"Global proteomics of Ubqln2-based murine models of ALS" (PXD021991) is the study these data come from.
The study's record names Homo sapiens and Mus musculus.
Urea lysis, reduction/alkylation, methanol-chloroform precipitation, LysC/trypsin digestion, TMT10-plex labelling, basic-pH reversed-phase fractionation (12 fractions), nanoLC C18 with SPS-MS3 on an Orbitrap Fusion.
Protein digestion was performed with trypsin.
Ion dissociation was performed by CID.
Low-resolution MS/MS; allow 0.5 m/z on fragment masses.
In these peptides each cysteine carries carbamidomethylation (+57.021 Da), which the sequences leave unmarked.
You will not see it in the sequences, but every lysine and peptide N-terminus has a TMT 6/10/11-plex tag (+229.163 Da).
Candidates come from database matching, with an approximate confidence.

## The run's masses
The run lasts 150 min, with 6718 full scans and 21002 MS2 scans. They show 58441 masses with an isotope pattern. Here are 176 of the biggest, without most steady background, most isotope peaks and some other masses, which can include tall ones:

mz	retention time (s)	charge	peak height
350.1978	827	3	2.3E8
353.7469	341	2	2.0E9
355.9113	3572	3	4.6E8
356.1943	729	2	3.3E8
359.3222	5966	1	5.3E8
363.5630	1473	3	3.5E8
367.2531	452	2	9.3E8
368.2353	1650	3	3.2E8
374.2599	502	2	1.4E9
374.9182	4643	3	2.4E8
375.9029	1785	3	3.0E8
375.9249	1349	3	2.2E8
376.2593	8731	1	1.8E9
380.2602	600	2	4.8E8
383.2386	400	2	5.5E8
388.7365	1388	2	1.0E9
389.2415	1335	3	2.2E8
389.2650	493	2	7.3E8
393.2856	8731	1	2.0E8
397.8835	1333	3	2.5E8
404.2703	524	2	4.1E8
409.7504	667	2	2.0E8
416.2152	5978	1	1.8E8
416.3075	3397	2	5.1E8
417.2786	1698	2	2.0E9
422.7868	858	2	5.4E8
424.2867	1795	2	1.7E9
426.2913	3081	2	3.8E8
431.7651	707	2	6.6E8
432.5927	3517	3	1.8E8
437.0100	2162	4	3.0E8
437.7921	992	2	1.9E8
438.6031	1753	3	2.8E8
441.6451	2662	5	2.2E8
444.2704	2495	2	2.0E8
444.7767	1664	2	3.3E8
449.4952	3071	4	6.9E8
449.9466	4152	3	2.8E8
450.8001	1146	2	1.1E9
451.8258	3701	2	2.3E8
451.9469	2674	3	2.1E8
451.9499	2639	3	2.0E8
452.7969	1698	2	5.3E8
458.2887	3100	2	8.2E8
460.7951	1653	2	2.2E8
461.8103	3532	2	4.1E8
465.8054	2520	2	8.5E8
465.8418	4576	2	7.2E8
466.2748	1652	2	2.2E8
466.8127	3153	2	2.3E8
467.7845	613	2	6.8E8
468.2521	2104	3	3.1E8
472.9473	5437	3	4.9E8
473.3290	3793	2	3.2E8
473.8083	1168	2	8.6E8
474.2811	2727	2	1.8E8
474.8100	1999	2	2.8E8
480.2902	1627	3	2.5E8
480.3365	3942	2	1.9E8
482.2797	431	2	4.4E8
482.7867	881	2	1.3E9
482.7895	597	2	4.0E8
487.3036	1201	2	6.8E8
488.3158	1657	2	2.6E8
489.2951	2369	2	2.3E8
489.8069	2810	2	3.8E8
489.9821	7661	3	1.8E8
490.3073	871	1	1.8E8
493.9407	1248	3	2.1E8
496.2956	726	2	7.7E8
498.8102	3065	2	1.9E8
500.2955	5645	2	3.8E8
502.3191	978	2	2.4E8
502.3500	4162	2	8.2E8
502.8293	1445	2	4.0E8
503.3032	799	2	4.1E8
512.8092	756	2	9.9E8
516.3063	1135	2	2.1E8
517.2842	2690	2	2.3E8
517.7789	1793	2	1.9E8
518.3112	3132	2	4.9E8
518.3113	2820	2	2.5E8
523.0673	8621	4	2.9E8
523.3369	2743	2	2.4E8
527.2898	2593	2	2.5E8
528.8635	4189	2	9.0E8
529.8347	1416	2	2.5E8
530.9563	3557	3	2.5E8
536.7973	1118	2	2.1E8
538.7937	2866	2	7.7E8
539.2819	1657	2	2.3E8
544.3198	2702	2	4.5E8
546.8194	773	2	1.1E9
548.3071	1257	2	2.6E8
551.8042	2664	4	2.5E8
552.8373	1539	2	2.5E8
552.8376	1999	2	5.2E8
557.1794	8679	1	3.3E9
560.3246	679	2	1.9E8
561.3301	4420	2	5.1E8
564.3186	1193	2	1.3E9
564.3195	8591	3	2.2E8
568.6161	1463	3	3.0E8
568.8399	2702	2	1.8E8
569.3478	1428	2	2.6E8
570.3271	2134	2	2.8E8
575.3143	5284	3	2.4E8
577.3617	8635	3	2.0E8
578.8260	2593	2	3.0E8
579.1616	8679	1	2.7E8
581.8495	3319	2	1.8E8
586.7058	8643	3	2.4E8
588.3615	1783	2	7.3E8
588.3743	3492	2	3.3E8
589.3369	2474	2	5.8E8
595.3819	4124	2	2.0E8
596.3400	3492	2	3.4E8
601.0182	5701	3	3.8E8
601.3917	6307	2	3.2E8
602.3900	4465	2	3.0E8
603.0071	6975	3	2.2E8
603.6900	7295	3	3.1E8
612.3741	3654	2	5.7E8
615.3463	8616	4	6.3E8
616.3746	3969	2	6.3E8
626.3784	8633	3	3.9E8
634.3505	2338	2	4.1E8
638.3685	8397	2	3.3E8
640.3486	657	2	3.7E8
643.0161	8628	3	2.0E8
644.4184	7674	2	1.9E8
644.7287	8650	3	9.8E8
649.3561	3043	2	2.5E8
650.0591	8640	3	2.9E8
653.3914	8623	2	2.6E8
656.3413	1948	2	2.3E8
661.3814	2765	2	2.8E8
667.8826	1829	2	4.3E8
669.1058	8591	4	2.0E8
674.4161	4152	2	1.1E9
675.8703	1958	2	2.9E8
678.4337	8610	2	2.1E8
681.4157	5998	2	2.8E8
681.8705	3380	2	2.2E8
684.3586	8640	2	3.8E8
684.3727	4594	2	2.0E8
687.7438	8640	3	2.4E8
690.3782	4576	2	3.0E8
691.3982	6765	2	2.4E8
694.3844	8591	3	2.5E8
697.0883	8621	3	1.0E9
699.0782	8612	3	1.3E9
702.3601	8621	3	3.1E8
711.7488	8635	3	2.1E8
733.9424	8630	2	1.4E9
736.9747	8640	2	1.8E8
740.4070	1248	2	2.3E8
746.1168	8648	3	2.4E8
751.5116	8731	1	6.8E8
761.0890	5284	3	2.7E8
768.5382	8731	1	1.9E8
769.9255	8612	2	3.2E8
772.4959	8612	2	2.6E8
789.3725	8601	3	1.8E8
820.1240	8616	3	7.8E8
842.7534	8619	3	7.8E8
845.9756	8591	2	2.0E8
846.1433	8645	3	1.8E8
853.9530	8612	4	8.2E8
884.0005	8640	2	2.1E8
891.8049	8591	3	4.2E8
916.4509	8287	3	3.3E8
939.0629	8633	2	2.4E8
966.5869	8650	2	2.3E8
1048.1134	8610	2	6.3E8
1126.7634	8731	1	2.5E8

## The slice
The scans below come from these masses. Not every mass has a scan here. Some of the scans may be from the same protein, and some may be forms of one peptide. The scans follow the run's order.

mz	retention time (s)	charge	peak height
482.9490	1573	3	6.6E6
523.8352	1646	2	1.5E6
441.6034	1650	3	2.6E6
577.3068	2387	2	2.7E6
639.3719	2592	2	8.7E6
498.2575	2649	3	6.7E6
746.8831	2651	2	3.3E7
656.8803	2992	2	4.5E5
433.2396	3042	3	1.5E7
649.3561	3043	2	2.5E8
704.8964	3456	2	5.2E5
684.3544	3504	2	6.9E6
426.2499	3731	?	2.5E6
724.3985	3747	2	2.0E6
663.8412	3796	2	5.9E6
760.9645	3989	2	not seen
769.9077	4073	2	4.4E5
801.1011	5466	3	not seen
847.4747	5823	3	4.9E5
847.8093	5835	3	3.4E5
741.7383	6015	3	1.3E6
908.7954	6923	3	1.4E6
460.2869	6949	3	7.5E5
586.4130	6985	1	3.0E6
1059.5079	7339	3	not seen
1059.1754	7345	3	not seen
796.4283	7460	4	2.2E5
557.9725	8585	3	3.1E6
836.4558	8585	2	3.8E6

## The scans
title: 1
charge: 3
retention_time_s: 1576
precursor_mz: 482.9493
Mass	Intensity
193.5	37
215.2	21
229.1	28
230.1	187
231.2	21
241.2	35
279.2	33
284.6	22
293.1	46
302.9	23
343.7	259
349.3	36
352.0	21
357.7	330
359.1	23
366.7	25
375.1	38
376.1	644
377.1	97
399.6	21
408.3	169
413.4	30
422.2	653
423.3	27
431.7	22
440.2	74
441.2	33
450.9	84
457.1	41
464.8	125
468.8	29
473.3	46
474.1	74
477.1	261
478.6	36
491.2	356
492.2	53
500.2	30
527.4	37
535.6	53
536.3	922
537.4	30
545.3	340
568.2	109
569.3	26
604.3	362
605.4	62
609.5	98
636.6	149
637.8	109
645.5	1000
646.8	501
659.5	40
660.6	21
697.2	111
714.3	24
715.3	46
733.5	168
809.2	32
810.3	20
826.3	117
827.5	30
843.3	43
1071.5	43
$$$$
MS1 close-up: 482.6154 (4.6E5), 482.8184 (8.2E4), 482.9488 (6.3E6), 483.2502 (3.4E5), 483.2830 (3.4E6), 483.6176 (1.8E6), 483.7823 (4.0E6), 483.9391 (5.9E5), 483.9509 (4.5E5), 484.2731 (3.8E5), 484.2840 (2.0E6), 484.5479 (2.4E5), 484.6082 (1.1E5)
Assigned peaks:
357.7	b4 2+
376.1	y1
377.1	y1 isotope
422.2	b5 2+
431.7	y5 2+
440.2	b2-NH3
457.1	b2
474.1	y2-NH3
477.1	precursor-H2O 3+
491.2	y2
492.2	y2 isotope
536.3	b7 2+
568.2	b3-NH3
569.3	b3-NH3 isotope
604.3	y3
605.4	y3 isotope
697.2	b4-NH3
714.3	b4
733.5	y4
826.3	b5-NH3
843.3	b5
1071.5	b7
Candidate: RAQEELDK, 99%
Source protein: Brain-enriched guanylate kinase-associated protein (Begain, Q68EF6)

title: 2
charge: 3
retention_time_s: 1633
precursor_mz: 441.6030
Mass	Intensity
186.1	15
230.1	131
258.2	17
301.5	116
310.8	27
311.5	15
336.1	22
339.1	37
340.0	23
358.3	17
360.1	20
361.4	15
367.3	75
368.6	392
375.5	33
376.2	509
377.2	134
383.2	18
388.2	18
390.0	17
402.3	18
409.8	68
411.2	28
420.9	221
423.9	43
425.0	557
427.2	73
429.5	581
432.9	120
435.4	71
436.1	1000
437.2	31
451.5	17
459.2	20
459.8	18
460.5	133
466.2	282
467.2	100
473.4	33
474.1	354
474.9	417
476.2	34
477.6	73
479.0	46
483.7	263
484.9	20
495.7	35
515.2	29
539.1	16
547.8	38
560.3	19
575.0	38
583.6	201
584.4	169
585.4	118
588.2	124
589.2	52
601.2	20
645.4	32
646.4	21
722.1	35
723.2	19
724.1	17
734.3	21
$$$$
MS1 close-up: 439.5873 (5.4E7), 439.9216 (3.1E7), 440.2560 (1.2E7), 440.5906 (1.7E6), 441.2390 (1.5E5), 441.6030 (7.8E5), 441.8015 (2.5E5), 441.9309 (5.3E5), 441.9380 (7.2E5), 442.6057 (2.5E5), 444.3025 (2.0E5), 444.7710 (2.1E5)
Assigned peaks:
310.8	b4 2+
367.3	b1
376.2	y1
377.2	y1 isotope
425.0	b7 2+
429.5	y7 2+
466.2	b2
467.2	b2 isotope
474.1	b8 2+
479.0	y8 2+
734.3	b6
Candidate: HVPGGGNVK, 98%
Source protein: Microtubule-associated protein 2 (Map2, P20357)

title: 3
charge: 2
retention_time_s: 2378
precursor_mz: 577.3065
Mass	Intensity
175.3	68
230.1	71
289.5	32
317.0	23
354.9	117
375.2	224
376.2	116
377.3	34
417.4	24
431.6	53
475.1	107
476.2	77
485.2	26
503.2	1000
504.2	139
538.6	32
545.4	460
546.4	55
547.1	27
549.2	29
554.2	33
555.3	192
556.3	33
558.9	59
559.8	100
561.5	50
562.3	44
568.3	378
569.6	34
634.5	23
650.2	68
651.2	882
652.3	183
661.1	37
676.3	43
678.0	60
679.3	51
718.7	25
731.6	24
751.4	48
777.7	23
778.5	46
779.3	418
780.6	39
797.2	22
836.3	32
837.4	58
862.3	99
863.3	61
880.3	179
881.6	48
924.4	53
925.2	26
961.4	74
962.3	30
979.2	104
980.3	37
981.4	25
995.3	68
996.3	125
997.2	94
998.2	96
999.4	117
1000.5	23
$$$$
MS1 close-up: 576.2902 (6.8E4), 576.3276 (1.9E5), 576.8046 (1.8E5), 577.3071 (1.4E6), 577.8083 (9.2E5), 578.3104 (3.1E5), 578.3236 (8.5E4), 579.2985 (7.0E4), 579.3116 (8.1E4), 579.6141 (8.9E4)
Assigned peaks:
317.0	b1
375.2	y3
475.1	a3
485.2	b3-H2O
503.2	b3
504.2	y4
568.3	precursor-H2O 2+
650.2	b4
651.2	y5
652.3	y5 isotope
779.3	b5
837.4	y7
862.3	b6-H2O
863.3	b6-H2O isotope
880.3	b6
961.4	b7-H2O
962.3	b7-H2O isotope
979.2	b7
980.3	b7 isotope
Candidate: SADFETVR, 98%
Source protein: Actin-related protein 2 (Actr2, P61161)

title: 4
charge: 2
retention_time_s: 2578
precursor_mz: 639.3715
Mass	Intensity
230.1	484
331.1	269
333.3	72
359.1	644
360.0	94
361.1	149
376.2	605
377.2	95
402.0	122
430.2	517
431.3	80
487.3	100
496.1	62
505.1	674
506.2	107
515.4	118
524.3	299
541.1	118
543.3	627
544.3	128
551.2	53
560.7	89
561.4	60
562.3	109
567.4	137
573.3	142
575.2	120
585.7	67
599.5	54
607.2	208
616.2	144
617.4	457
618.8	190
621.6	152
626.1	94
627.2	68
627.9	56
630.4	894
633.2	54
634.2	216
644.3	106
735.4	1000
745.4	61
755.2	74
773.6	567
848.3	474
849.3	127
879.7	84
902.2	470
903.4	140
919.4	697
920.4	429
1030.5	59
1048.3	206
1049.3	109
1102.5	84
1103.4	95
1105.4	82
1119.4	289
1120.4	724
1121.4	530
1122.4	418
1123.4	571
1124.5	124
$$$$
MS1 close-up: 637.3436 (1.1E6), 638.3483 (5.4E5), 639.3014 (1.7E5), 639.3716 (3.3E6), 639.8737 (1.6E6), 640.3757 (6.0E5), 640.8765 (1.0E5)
Assigned peaks:
331.1	a1
359.1	b1
360.0	b1 isotope
376.2	y1
377.2	y1 isotope
402.0	a2
430.2	b2
431.3	b2 isotope
505.1	y2
506.2	y2 isotope
515.4	a3
543.3	b3
544.3	b3 isotope
616.2	y3-H2O or a4
626.1	b4-H2O
630.4	precursor-H2O 2+
634.2	y3
644.3	b4
735.4	y4
745.4	a5
755.2	b5-H2O
848.3	y5
849.3	y5 isotope
902.2	b6
903.4	b6 isotope
919.4	y6
920.4	y6 isotope
Candidate: EALTEEK, 95%
Source protein: Ubiquitin-like modifier-activating enzyme 1 (Uba1, Q02053) (or a close relative)

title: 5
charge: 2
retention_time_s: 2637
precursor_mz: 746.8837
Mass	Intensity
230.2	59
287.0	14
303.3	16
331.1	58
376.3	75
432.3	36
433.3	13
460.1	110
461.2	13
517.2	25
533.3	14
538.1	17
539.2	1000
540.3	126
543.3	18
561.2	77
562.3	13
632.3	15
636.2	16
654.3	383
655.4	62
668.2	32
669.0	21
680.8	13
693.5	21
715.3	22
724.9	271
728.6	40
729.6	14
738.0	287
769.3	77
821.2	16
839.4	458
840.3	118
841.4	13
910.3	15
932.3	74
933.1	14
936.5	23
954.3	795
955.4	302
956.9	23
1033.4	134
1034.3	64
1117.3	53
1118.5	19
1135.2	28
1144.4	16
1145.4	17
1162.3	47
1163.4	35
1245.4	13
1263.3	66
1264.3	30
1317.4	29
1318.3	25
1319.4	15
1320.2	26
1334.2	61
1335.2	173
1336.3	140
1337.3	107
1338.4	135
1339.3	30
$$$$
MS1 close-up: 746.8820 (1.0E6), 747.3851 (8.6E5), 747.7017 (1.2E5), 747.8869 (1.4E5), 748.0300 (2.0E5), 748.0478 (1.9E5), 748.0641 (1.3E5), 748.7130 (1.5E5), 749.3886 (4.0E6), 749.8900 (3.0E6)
Assigned peaks:
331.1	b1
432.3	a2
460.1	b2
461.2	b2 isotope
517.2	y6 2+
539.2	y2
540.3	y2 isotope
561.2	b3
562.3	b3 isotope
654.3	y3
655.4	y3 isotope
738.0	precursor-H2O 2+
769.3	y4
839.4	b5
840.3	b5 isotope
932.3	y5
933.1	y5 isotope
954.3	b6
955.4	b6 isotope
1033.4	y6
1034.3	y6 isotope
1117.3	b7
1118.5	b7 isotope
Candidate: TETYDDYK, 99%
Source protein: Microtubule-associated protein 2 (Map2, P20357)

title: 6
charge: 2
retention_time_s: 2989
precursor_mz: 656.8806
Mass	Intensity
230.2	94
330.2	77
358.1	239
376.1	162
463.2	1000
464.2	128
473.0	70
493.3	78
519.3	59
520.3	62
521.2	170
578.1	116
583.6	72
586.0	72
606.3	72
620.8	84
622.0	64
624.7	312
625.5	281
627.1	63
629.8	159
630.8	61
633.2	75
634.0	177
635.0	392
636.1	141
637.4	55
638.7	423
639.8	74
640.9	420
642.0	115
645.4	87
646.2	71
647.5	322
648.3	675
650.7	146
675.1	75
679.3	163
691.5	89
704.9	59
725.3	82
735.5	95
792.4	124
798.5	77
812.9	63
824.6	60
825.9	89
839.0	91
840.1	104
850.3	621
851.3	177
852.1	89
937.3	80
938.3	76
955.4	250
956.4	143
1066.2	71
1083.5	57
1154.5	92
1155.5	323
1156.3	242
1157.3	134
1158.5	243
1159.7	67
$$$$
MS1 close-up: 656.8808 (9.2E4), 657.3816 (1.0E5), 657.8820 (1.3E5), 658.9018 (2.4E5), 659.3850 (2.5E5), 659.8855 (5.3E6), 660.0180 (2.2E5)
Assigned peaks:
330.2	a1
358.1	b1
376.1	y1
463.2	y2
464.2	y2 isotope
521.2	b2
578.1	y3
606.3	a3
647.5	precursor-H2O 2+
679.3	y4
792.4	y5
850.3	b5
851.3	b5 isotope
937.3	b6
955.4	y6
956.4	y6 isotope
Candidate: QYLTDSK, 99%
Source protein: Ubiquitin-like modifier-activating enzyme 1 (Uba1, Q02053)

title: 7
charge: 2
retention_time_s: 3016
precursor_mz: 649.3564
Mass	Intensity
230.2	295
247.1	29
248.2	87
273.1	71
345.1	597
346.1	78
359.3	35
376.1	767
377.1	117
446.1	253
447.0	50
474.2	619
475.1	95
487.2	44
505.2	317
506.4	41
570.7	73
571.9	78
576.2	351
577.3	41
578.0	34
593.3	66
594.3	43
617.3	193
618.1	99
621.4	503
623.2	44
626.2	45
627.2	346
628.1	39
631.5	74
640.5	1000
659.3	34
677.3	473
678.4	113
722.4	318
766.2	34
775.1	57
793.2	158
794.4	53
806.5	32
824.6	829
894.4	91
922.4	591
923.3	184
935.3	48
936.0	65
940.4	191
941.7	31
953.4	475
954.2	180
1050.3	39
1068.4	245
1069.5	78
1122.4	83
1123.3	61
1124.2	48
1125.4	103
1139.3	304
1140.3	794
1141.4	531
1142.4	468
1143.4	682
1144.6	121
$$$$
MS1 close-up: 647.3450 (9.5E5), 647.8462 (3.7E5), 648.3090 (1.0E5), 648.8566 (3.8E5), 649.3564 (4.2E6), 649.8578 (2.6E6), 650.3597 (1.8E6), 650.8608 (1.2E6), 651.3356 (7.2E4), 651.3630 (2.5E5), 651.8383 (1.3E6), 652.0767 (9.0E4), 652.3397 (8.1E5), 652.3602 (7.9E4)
Assigned peaks:
345.1	b1
359.3	y1-NH3
376.1	y1
377.1	y1 isotope
446.1	a2
474.2	b2
475.1	b2 isotope
487.2	y2-H2O
505.2	y2
576.2	y3
577.3	y3 isotope
593.3	a3
621.4	b3
640.5	precursor-H2O 2+
659.3	y4-H2O
677.3	y4
678.4	y4 isotope
722.4	b4
793.2	b5
806.5	y5-H2O
824.6	y5
894.4	a6
922.4	b6
923.3	b6 isotope
935.3	y6-H2O
953.4	y6
954.2	y6 isotope
Candidate: DEFTAEK, 99%
Source protein: Microtubule-associated protein 2 (Map2, P20357)

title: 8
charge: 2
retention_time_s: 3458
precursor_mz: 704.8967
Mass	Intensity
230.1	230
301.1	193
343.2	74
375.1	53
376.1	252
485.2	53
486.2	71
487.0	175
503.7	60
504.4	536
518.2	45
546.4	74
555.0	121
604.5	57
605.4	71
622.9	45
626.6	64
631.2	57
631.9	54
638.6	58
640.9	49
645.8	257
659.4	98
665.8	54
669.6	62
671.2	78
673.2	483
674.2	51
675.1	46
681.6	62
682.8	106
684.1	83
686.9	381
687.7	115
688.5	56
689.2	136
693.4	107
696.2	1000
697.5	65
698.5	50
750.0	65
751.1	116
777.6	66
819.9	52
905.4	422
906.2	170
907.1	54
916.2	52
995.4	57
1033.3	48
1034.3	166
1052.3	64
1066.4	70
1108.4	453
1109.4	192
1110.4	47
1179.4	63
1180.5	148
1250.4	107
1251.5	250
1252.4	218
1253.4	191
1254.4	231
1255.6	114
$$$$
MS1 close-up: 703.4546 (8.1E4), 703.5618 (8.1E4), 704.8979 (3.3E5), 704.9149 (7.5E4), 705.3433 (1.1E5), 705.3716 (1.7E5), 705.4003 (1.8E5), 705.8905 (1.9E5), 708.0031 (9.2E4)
Assigned peaks:
301.1	b1
376.1	y1
485.2	b3
486.2	y2-H2O
504.4	y2
555.0	y8 2+
671.2	b5-H2O
689.2	b5
696.2	precursor-H2O 2+
905.4	b7
906.2	b7 isotope
1033.3	b8
1108.4	y8
1109.4	y8 isotope
Candidate: APSFGTDQK, 70%
Source protein: Tubulin polyglutamylase TTLL7 (Ttll7, A4Q9F0), if the peptide is right

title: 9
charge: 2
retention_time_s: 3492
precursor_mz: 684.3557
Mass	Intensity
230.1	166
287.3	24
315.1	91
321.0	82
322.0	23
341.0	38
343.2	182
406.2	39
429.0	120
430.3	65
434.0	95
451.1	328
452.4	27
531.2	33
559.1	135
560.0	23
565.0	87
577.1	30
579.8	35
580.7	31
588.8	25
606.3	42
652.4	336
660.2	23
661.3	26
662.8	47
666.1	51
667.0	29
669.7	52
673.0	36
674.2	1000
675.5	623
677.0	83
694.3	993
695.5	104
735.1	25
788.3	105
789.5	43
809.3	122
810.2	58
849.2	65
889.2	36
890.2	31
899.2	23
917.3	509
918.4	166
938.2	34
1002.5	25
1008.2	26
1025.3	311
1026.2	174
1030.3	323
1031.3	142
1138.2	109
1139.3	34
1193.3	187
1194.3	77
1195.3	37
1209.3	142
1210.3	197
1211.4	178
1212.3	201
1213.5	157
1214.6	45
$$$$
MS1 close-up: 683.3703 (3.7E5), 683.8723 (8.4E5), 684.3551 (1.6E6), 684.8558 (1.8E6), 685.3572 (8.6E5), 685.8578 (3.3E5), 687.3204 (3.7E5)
Assigned peaks:
315.1	a1
321.0	y2-NH3
343.2	b1
430.3	b2
434.0	y3-NH3
451.1	y3
531.2	a3
559.1	b3
560.0	b3 isotope
674.2	b4
694.3	y5
788.3	b5
809.3	y6
810.2	y6 isotope
917.3	b6
918.4	b6 isotope
938.2	y7
1002.5	a7
1025.3	y8
1026.2	y8 isotope
1030.3	b7
1031.3	b7 isotope
1193.3	b8
1194.3	b8 isotope
Candidate: LSEDNELYR, 99%
Source protein: Brain-enriched guanylate kinase-associated protein (Begain, Q68EF6)

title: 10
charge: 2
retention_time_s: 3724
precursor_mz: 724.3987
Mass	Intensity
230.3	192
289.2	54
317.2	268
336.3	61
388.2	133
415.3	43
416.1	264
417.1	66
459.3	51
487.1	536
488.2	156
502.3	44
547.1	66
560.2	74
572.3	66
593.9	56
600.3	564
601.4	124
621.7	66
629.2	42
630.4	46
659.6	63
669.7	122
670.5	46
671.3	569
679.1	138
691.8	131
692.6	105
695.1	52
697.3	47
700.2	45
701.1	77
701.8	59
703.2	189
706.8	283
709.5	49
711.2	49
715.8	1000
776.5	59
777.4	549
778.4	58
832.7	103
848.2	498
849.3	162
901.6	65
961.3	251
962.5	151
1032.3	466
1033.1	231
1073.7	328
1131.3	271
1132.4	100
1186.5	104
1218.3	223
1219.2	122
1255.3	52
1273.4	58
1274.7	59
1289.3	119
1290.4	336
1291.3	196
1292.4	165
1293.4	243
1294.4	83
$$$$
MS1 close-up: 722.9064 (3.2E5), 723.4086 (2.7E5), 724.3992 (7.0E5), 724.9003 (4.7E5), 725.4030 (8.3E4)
Assigned peaks:
289.2	a1
317.2	b1
388.2	a2
416.1	b2
417.1	b2 isotope
459.3	a3
487.1	b3
488.2	b3 isotope
560.2	y5
572.3	a4
600.3	b4
601.4	b4 isotope
671.3	b5
700.2	a6
703.2	y6-NH3
777.4	y7
778.4	y7 isotope
848.2	y8
849.3	y8 isotope
961.3	y9
1032.3	y10
1033.1	y10 isotope
1073.7	b9
1131.3	y11
1132.4	y11 isotope
1186.5	b10
1273.4	b11
Candidate: SVALAGCGQLSR, 99%
Source protein: F-box/LRR-repeat protein 15 (Fbxl15, Q91W61)

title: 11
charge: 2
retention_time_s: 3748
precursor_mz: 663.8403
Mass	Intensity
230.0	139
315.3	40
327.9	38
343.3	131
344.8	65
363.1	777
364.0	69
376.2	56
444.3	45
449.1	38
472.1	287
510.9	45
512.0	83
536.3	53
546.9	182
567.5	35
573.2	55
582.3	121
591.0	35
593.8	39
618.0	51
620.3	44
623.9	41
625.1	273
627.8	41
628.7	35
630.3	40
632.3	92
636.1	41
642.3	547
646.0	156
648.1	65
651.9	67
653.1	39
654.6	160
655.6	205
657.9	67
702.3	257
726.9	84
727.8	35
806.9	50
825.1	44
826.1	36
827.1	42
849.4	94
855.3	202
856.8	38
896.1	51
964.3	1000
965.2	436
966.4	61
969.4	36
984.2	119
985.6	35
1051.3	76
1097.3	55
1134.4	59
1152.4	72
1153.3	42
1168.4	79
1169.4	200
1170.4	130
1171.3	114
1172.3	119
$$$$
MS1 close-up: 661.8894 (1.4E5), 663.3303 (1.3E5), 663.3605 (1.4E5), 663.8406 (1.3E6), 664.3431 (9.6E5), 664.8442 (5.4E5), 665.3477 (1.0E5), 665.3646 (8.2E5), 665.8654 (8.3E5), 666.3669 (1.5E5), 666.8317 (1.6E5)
Assigned peaks:
343.3	b1
363.1	y3
364.0	y3 isotope
444.3	a2
472.1	b2
573.2	b3
625.1	y5
654.6	precursor-H2O 2+
702.3	b4
849.4	b5
855.3	y7
964.3	b6
965.2	b6 isotope
984.2	y8
1051.3	b7
1134.4	b8-H2O
1152.4	b8
1153.3	b8 isotope
Candidate: LETEFDSTR, 99%
Source protein: Brain-enriched guanylate kinase-associated protein (Begain, Q68EF6)

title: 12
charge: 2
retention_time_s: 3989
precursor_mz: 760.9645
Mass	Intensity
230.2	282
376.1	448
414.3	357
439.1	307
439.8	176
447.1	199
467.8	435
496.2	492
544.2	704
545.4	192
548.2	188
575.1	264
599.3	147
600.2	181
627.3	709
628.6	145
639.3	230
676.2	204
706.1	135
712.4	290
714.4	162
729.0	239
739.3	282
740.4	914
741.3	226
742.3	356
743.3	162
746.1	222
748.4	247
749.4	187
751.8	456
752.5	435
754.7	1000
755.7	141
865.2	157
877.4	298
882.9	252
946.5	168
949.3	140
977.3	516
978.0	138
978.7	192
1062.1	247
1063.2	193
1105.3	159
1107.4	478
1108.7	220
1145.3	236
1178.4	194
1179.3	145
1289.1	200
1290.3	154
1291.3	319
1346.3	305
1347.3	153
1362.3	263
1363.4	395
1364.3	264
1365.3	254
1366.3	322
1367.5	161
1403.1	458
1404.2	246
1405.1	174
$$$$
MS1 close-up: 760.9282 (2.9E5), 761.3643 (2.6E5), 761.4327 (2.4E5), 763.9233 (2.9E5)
Assigned peaks:
376.1	y1
414.3	b2
447.1	y2
544.2	y3
545.4	y3 isotope
639.3	b4 or y4-H2O
751.8	precursor-H2O 2+
754.7	y5
755.7	y5 isotope
977.3	b7
1107.4	y8
Candidate: PSPQQPIPAK, 35%; alternatively LAAEDFRLK, 25%
Different peptides fit this precursor.

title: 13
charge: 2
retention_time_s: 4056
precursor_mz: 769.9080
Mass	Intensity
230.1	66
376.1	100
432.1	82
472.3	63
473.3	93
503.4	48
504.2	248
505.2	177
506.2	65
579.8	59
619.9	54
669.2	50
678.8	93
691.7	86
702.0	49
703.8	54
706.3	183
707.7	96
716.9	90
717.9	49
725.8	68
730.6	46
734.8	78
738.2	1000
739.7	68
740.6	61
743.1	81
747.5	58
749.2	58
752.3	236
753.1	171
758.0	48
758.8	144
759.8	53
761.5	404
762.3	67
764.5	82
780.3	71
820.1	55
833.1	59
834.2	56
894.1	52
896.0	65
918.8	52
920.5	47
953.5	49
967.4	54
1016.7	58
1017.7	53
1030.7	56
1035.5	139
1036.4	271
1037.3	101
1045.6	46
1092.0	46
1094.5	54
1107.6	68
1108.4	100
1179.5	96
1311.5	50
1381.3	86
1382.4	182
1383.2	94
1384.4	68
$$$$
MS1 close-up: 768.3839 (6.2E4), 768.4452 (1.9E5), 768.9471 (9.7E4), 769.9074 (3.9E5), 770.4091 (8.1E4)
Assigned peaks:
376.1	y1
432.1	b2
473.3	y7-H2O 2+
504.2	y3
Candidate: MASGMNVDAGK, 98%
Source protein: Microtubule-associated protein 2 (Map2, P20357)

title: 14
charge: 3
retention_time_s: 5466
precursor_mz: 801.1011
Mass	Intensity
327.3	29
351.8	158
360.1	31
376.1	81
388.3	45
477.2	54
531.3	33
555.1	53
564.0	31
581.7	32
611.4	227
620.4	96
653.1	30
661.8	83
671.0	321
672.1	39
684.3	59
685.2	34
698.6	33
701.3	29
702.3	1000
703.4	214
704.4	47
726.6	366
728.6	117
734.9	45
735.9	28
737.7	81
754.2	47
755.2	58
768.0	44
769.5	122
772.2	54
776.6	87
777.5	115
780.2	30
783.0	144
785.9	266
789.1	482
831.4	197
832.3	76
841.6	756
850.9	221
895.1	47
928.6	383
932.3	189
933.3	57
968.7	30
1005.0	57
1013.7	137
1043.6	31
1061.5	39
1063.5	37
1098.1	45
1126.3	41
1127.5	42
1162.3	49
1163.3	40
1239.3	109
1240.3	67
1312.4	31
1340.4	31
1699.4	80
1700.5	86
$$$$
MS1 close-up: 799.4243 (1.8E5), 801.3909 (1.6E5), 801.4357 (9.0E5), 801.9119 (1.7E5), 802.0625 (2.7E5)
Assigned peaks:
351.8	y4 2+
360.1	a2
376.1	y1
388.3	b2
477.2	y2
531.3	y7 2+
581.7	y8 2+
611.4	b10-H2O 2+
620.4	b10 2+
653.1	b5-H2O
661.8	b11-H2O 2+
671.0	b11 2+
684.3	y4-H2O
702.3	y4
703.4	y4 isotope
726.6	b12-H2O 2+
728.6	y11-H2O 2+ or y11-NH3 2+
737.7	y11 2+
776.6	b13-H2O 2+
785.9	b13 2+
831.4	y5
832.3	y5 isotope
841.6	b14-H2O 2+
850.9	b14 2+
928.6	b7
932.3	y6
933.3	y6 isotope
1013.7	b17 2+
1061.5	y7
1126.3	b9
1162.3	y8
1163.3	y8 isotope
1239.3	b10
1240.3	b10 isotope
1340.4	b11
Candidate: SAPSVQEPTLTETEPQTK, 99%
Source protein: Microtubule-associated protein 2 (Map2, P20357)

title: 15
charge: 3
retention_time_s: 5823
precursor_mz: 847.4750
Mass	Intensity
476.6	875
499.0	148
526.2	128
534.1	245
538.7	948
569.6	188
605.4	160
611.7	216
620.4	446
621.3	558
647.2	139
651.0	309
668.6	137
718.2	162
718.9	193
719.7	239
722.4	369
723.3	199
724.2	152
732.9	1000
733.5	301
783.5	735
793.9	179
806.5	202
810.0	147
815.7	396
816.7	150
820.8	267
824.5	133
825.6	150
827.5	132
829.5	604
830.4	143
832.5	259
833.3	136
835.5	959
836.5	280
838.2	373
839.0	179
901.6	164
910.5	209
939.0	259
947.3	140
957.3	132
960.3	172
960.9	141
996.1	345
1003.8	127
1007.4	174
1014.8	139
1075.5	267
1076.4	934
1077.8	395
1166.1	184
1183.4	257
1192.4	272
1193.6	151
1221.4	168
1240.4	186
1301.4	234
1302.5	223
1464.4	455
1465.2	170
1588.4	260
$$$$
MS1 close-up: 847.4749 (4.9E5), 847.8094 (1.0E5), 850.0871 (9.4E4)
Assigned peaks:
476.6	b7 2+
526.2	b8 2+
534.1	y3
538.7	y9 2+
569.6	b9 2+
620.4	b10 2+
621.3	y4
651.0	y11 2+
722.4	y5
732.9	b12 2+
810.0	b14 2+
835.5	y6
836.5	y6 isotope
960.3	b17 2+
1003.8	b18 2+
1076.4	y9
1077.8	y20 2+
1301.4	y11
1302.5	y11 isotope
Candidate: RPLSGPDVSTPQPGSLTSGTK, 99%
Source protein: Serine/threonine-protein kinase PAK 4 (Pak4, Q8BTW9)

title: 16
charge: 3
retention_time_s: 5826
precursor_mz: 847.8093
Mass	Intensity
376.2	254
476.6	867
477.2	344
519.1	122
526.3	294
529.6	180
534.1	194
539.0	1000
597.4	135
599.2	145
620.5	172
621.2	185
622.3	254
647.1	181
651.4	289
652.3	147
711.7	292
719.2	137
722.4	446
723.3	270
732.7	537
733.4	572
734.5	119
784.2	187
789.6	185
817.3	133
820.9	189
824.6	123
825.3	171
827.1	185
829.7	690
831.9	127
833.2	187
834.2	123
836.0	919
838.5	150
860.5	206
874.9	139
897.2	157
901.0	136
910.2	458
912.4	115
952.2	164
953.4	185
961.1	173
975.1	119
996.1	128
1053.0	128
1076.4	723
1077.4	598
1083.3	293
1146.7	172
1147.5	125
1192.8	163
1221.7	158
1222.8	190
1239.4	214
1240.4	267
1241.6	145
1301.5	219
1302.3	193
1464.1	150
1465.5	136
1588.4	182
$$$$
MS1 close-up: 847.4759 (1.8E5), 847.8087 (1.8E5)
Assigned peaks:
376.2	y1
476.6	b7 2+
477.2	y2
526.3	b8 2+
534.1	y3
539.0	y9 2+
620.5	b10 2+
621.2	y4
651.4	y11 2+
722.4	y5
733.4	b12 2+
817.3	y6-H2O
901.0	y16 2+ or b16-H2O 2+
910.2	b16 2+
1076.4	y9
1077.4	y9 isotope
1083.3	b20 2+
1239.4	b10
1301.5	y11
1302.3	y11 isotope
Candidate: RPLSGPDVSTPQPGSLTSGTK via the M+1 peak, 99%
Source protein: Serine/threonine-protein kinase PAK 4 (Pak4, Q8BTW9)

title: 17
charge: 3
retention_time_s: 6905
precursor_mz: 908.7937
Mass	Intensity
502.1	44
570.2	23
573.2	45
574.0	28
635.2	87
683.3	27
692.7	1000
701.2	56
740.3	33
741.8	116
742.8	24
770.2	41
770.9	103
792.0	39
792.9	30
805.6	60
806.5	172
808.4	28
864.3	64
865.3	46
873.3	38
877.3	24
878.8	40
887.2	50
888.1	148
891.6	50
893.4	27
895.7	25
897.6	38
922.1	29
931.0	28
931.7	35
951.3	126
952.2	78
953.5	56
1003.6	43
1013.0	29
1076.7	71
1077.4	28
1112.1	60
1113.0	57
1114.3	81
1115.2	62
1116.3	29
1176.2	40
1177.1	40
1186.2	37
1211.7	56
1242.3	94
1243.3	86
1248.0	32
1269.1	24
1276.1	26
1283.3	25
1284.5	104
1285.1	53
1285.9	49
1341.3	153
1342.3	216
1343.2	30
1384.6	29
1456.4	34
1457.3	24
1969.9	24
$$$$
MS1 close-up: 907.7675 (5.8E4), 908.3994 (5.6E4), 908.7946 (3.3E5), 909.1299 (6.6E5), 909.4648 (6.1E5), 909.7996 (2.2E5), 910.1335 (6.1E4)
Assigned peaks:
502.1	y6
570.2	b8 2+
635.2	b9 2+
692.7	b10 2+
701.2	y8
740.3	b4-NH3
741.8	b11 2+
770.2	b12 2+
864.3	y9
865.3	y9 isotope
931.0	b15 2+
951.3	y10
952.2	y10 isotope
953.5	b6
1112.1	b18 2+
1114.3	y11
1115.2	y11 isotope
1211.7	b21 2+
1242.3	y13
1243.3	y13 isotope
1341.3	y14
1456.4	y15
1457.3	y15 isotope
Candidate: GQWRPVSVEDVGAYSYQAGAAAGR, 99%
Source protein: Brain-enriched guanylate kinase-associated protein (Begain, Q68EF6)

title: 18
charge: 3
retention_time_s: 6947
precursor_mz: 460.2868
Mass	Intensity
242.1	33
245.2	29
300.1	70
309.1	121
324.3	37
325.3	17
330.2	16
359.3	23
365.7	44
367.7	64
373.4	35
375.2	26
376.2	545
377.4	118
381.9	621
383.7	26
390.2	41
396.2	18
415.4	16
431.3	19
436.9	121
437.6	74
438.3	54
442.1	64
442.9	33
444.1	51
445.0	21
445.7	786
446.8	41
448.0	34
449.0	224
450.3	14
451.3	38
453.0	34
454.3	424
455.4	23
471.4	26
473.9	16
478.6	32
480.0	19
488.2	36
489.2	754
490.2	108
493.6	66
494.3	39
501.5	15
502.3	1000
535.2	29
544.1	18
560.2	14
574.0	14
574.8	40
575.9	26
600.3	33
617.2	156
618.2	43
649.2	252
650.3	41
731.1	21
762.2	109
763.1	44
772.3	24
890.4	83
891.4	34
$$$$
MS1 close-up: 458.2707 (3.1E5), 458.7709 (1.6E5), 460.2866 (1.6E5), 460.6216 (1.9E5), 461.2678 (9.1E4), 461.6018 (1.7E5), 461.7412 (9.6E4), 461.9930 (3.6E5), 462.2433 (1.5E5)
Assigned peaks:
309.1	y3 2+
376.2	y1
381.9	b5 2+
436.9	b6-H2O 2+ or y6-NH3 2+
445.7	b6 2+ or y6 2+
454.3	precursor-H2O 3+
489.2	y2
502.3	b7 2+ or y7 2+
600.3	y3-NH3
617.2	y3
618.2	y3 isotope
762.2	b5
763.1	b5 isotope
890.4	b6
891.4	b6 isotope
Candidate: FISANQLK, 95%
Source protein: PR domain zinc finger protein 5 (Prdm5, Q9CXE0)

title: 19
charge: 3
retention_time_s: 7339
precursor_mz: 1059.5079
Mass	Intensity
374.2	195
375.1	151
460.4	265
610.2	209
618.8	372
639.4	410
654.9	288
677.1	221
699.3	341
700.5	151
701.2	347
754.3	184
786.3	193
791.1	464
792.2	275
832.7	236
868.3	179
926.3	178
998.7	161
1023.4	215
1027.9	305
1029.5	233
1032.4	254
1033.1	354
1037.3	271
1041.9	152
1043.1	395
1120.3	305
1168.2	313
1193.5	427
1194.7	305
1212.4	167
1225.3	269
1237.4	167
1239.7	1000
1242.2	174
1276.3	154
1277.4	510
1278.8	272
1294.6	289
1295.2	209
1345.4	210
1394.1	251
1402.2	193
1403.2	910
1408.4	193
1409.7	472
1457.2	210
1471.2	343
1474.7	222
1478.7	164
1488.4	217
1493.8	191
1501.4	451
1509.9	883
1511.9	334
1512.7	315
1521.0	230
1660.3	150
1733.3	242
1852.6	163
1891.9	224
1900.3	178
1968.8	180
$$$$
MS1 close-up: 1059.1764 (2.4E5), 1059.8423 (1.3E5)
Assigned peaks:
610.2	y8 2+
699.3	y6
700.5	y6 isotope
791.1	b5
792.2	b5 isotope
1120.3	y17 2+
1168.2	b8
1193.5	y18 2+
1239.7	b17 2+
1294.6	y20 2+
1345.4	b19 2+
1394.1	b20-NH3 2+ or b20-H2O 2+
1409.7	y22 2+
1501.4	b22 2+
Candidate: ETESDFDN[Deamidated]CAVCIEGYKPNDVVR, 80%; alternatively ETESDFDNCAVCIEGYKPN[Deamidated]DVVR, 5%
These differ only in where the modification sits.
Source protein: RING finger protein 150 (Rnf150, Q5DTZ6)

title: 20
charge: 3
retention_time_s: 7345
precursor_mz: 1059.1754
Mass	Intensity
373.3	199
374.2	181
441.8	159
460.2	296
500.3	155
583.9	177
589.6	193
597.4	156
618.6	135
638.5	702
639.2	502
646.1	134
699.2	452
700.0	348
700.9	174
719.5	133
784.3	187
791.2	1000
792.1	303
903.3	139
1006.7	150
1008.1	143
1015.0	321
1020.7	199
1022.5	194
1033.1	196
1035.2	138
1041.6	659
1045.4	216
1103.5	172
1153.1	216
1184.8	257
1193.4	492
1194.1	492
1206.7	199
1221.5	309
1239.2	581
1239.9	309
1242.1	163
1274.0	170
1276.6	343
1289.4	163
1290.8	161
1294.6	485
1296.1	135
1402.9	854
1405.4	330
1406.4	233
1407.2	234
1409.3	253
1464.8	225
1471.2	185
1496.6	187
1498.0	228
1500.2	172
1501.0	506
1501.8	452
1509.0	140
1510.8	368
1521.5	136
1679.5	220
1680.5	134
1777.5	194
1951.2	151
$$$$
Assigned peaks:
373.3	y3
460.2	b2
639.2	y9 2+
699.2	y6
791.2	b5
792.1	b5 isotope
1193.4	y18 2+
1239.2	b17 2+
1276.6	y9
1294.6	y20 2+
1409.3	y22 2+
1501.0	b22 2+
Candidate: ETESDFDNCAVCIEGYKPNDVVR, 99%
Source protein: RING finger protein 150 (Rnf150, Q5DTZ6)

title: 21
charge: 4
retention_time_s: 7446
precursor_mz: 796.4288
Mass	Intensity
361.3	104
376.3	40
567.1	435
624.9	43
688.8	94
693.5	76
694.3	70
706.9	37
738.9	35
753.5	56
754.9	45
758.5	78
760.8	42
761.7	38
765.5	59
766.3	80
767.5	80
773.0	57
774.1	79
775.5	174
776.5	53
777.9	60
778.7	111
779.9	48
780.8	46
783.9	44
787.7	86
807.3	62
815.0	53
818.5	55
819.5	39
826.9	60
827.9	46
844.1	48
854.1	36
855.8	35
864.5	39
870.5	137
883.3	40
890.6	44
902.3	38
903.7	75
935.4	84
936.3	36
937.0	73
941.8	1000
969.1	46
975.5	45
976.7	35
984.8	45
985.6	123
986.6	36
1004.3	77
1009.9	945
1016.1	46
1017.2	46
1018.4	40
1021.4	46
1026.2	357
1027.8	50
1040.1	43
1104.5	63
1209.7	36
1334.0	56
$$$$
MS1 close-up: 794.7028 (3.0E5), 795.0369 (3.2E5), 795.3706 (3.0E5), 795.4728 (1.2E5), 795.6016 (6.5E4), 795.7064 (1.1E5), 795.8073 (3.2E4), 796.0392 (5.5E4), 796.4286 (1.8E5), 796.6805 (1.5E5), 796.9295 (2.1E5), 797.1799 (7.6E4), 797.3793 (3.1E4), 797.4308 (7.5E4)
Assigned peaks:
361.3	b1
376.3	y1
567.1	y6 2+
688.8	y8 2+
753.5	y9 2+
758.5	y5-NH3
765.5	b4
766.3	b9-H2O 2+ or b9-NH3 2+
775.5	y5
776.5	y5 isotope
870.5	b16 3+
941.8	y18 3+
975.5	b6
1026.2	b13 2+
1040.1	y12 2+
1209.7	y15 2+
Candidate: MPCFPIESKEEEDKAEQAK, 99%
Source protein: Microtubule-associated protein 2 (Map2, P20357)

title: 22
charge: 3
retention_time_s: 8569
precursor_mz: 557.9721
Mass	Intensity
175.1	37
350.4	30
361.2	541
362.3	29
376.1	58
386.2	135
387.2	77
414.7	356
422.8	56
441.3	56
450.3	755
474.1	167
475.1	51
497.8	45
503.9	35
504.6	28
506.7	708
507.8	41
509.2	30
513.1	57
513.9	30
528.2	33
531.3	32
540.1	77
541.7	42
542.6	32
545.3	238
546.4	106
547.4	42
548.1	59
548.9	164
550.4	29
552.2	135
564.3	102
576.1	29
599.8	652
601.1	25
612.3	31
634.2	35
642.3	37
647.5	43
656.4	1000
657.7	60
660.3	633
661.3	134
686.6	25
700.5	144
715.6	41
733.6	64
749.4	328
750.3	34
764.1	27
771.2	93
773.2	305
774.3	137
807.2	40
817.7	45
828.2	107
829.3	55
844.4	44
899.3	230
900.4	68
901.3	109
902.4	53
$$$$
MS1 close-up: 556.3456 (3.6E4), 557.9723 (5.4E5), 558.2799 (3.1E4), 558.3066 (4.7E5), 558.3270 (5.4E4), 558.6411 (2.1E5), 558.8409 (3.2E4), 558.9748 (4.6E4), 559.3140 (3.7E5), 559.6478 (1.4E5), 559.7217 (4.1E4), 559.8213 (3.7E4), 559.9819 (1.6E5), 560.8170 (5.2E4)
Assigned peaks:
175.1	y1
361.2	y2
362.3	y2 isotope
386.2	b6 2+
414.7	b7 2+
422.8	y7 2+
450.3	b8 2+
474.1	y3
475.1	y3 isotope
506.7	b9 2+
545.3	y4
546.4	y4 isotope
552.2	precursor-H2O 3+
599.8	b11 2+
642.3	y5-H2O
656.4	b12 2+
660.3	y5
661.3	y5 isotope
700.5	b5
749.4	b13 2+
771.2	b6
773.2	y6
774.3	y6 isotope
828.2	b7
829.3	b7 isotope
844.4	y7
899.3	b8
900.4	b8 isotope
901.3	y8
902.4	y8 isotope
Candidate: GQLGDAGALDAIWR, 99%
Source protein: Tyrosine-protein phosphatase non-receptor type 23 (Ptpn23, Q6PB44)

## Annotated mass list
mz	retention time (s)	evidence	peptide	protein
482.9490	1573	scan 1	RAQEELDK	Begain
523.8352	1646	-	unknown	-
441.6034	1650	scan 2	HVPGGGNVK	Map2
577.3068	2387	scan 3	SADFETVR	Actr2
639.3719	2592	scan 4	EALTEEK	Uba1 (or a close relative)
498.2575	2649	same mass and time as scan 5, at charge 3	TETYDDYK	Map2
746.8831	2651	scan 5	TETYDDYK	Map2
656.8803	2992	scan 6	QYLTDSK	Uba1
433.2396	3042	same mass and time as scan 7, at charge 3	DEFTAEK	Map2
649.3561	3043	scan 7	DEFTAEK	Map2
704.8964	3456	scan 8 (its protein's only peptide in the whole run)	APSFGTDQK (uncertain)	Ttll7, if the peptide is right (rests on one peptide)
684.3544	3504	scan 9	LSEDNELYR	Begain
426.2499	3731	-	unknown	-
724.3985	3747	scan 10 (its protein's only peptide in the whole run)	SVALAGCGQLSR	Fbxl15 (rests on one peptide)
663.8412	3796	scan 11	LETEFDSTR	Begain
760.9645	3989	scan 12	PSPQQPIPAK (only a guess)	-
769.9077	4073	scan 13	MASGMNVDAGK	Map2
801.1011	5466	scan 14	SAPSVQEPTLTETEPQTK	Map2
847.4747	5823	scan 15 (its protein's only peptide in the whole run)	RPLSGPDVSTPQPGSLTSGTK	Pak4 (rests on one peptide)
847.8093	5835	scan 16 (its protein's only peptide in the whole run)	RPLSGPDVSTPQPGSLTSGTK via the M+1 peak	Pak4 (rests on one peptide)
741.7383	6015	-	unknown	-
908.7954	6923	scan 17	GQWRPVSVEDVGAYSYQAGAAAGR	Begain
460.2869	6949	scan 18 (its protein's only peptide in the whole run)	FISANQLK	Prdm5 (rests on one peptide)
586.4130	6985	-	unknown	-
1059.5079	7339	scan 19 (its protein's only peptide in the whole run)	ETESDFDN[Deamidated]CAVCIEGYKPNDVVR (site uncertain)	Rnf150 (rests on one peptide)
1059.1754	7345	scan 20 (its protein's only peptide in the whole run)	ETESDFDNCAVCIEGYKPNDVVR	Rnf150 (rests on one peptide)
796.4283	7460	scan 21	MPCFPIESKEEEDKAEQAK	Map2
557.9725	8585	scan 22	GQLGDAGALDAIWR	Ptpn23
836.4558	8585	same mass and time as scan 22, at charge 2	GQLGDAGALDAIWR	Ptpn23

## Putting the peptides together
- Scans 1, 9, 11 and 17: 4 peptides of Brain-enriched guanylate kinase-associated protein (Begain, Q68EF6). These scans cover residues 28-36, 45-52, 113-121 and 415-438 of its 600 residues.
- Scans 2, 5, 7, 13, 14 and 21: 6 peptides of Microtubule-associated protein 2 (Map2, P20357). These scans cover residues 422-439, 757-775, 929-935, 1062-1072, 1371-1378 and 1749-1757 of its 1828 residues.
- Scans 4 and 6: 2 peptides of Ubiquitin-like modifier-activating enzyme 1 (Uba1, Q02053). These scans cover residues 437-443 and 665-671 of its 1058 residues. 1 of the peptides could also come from a close relative.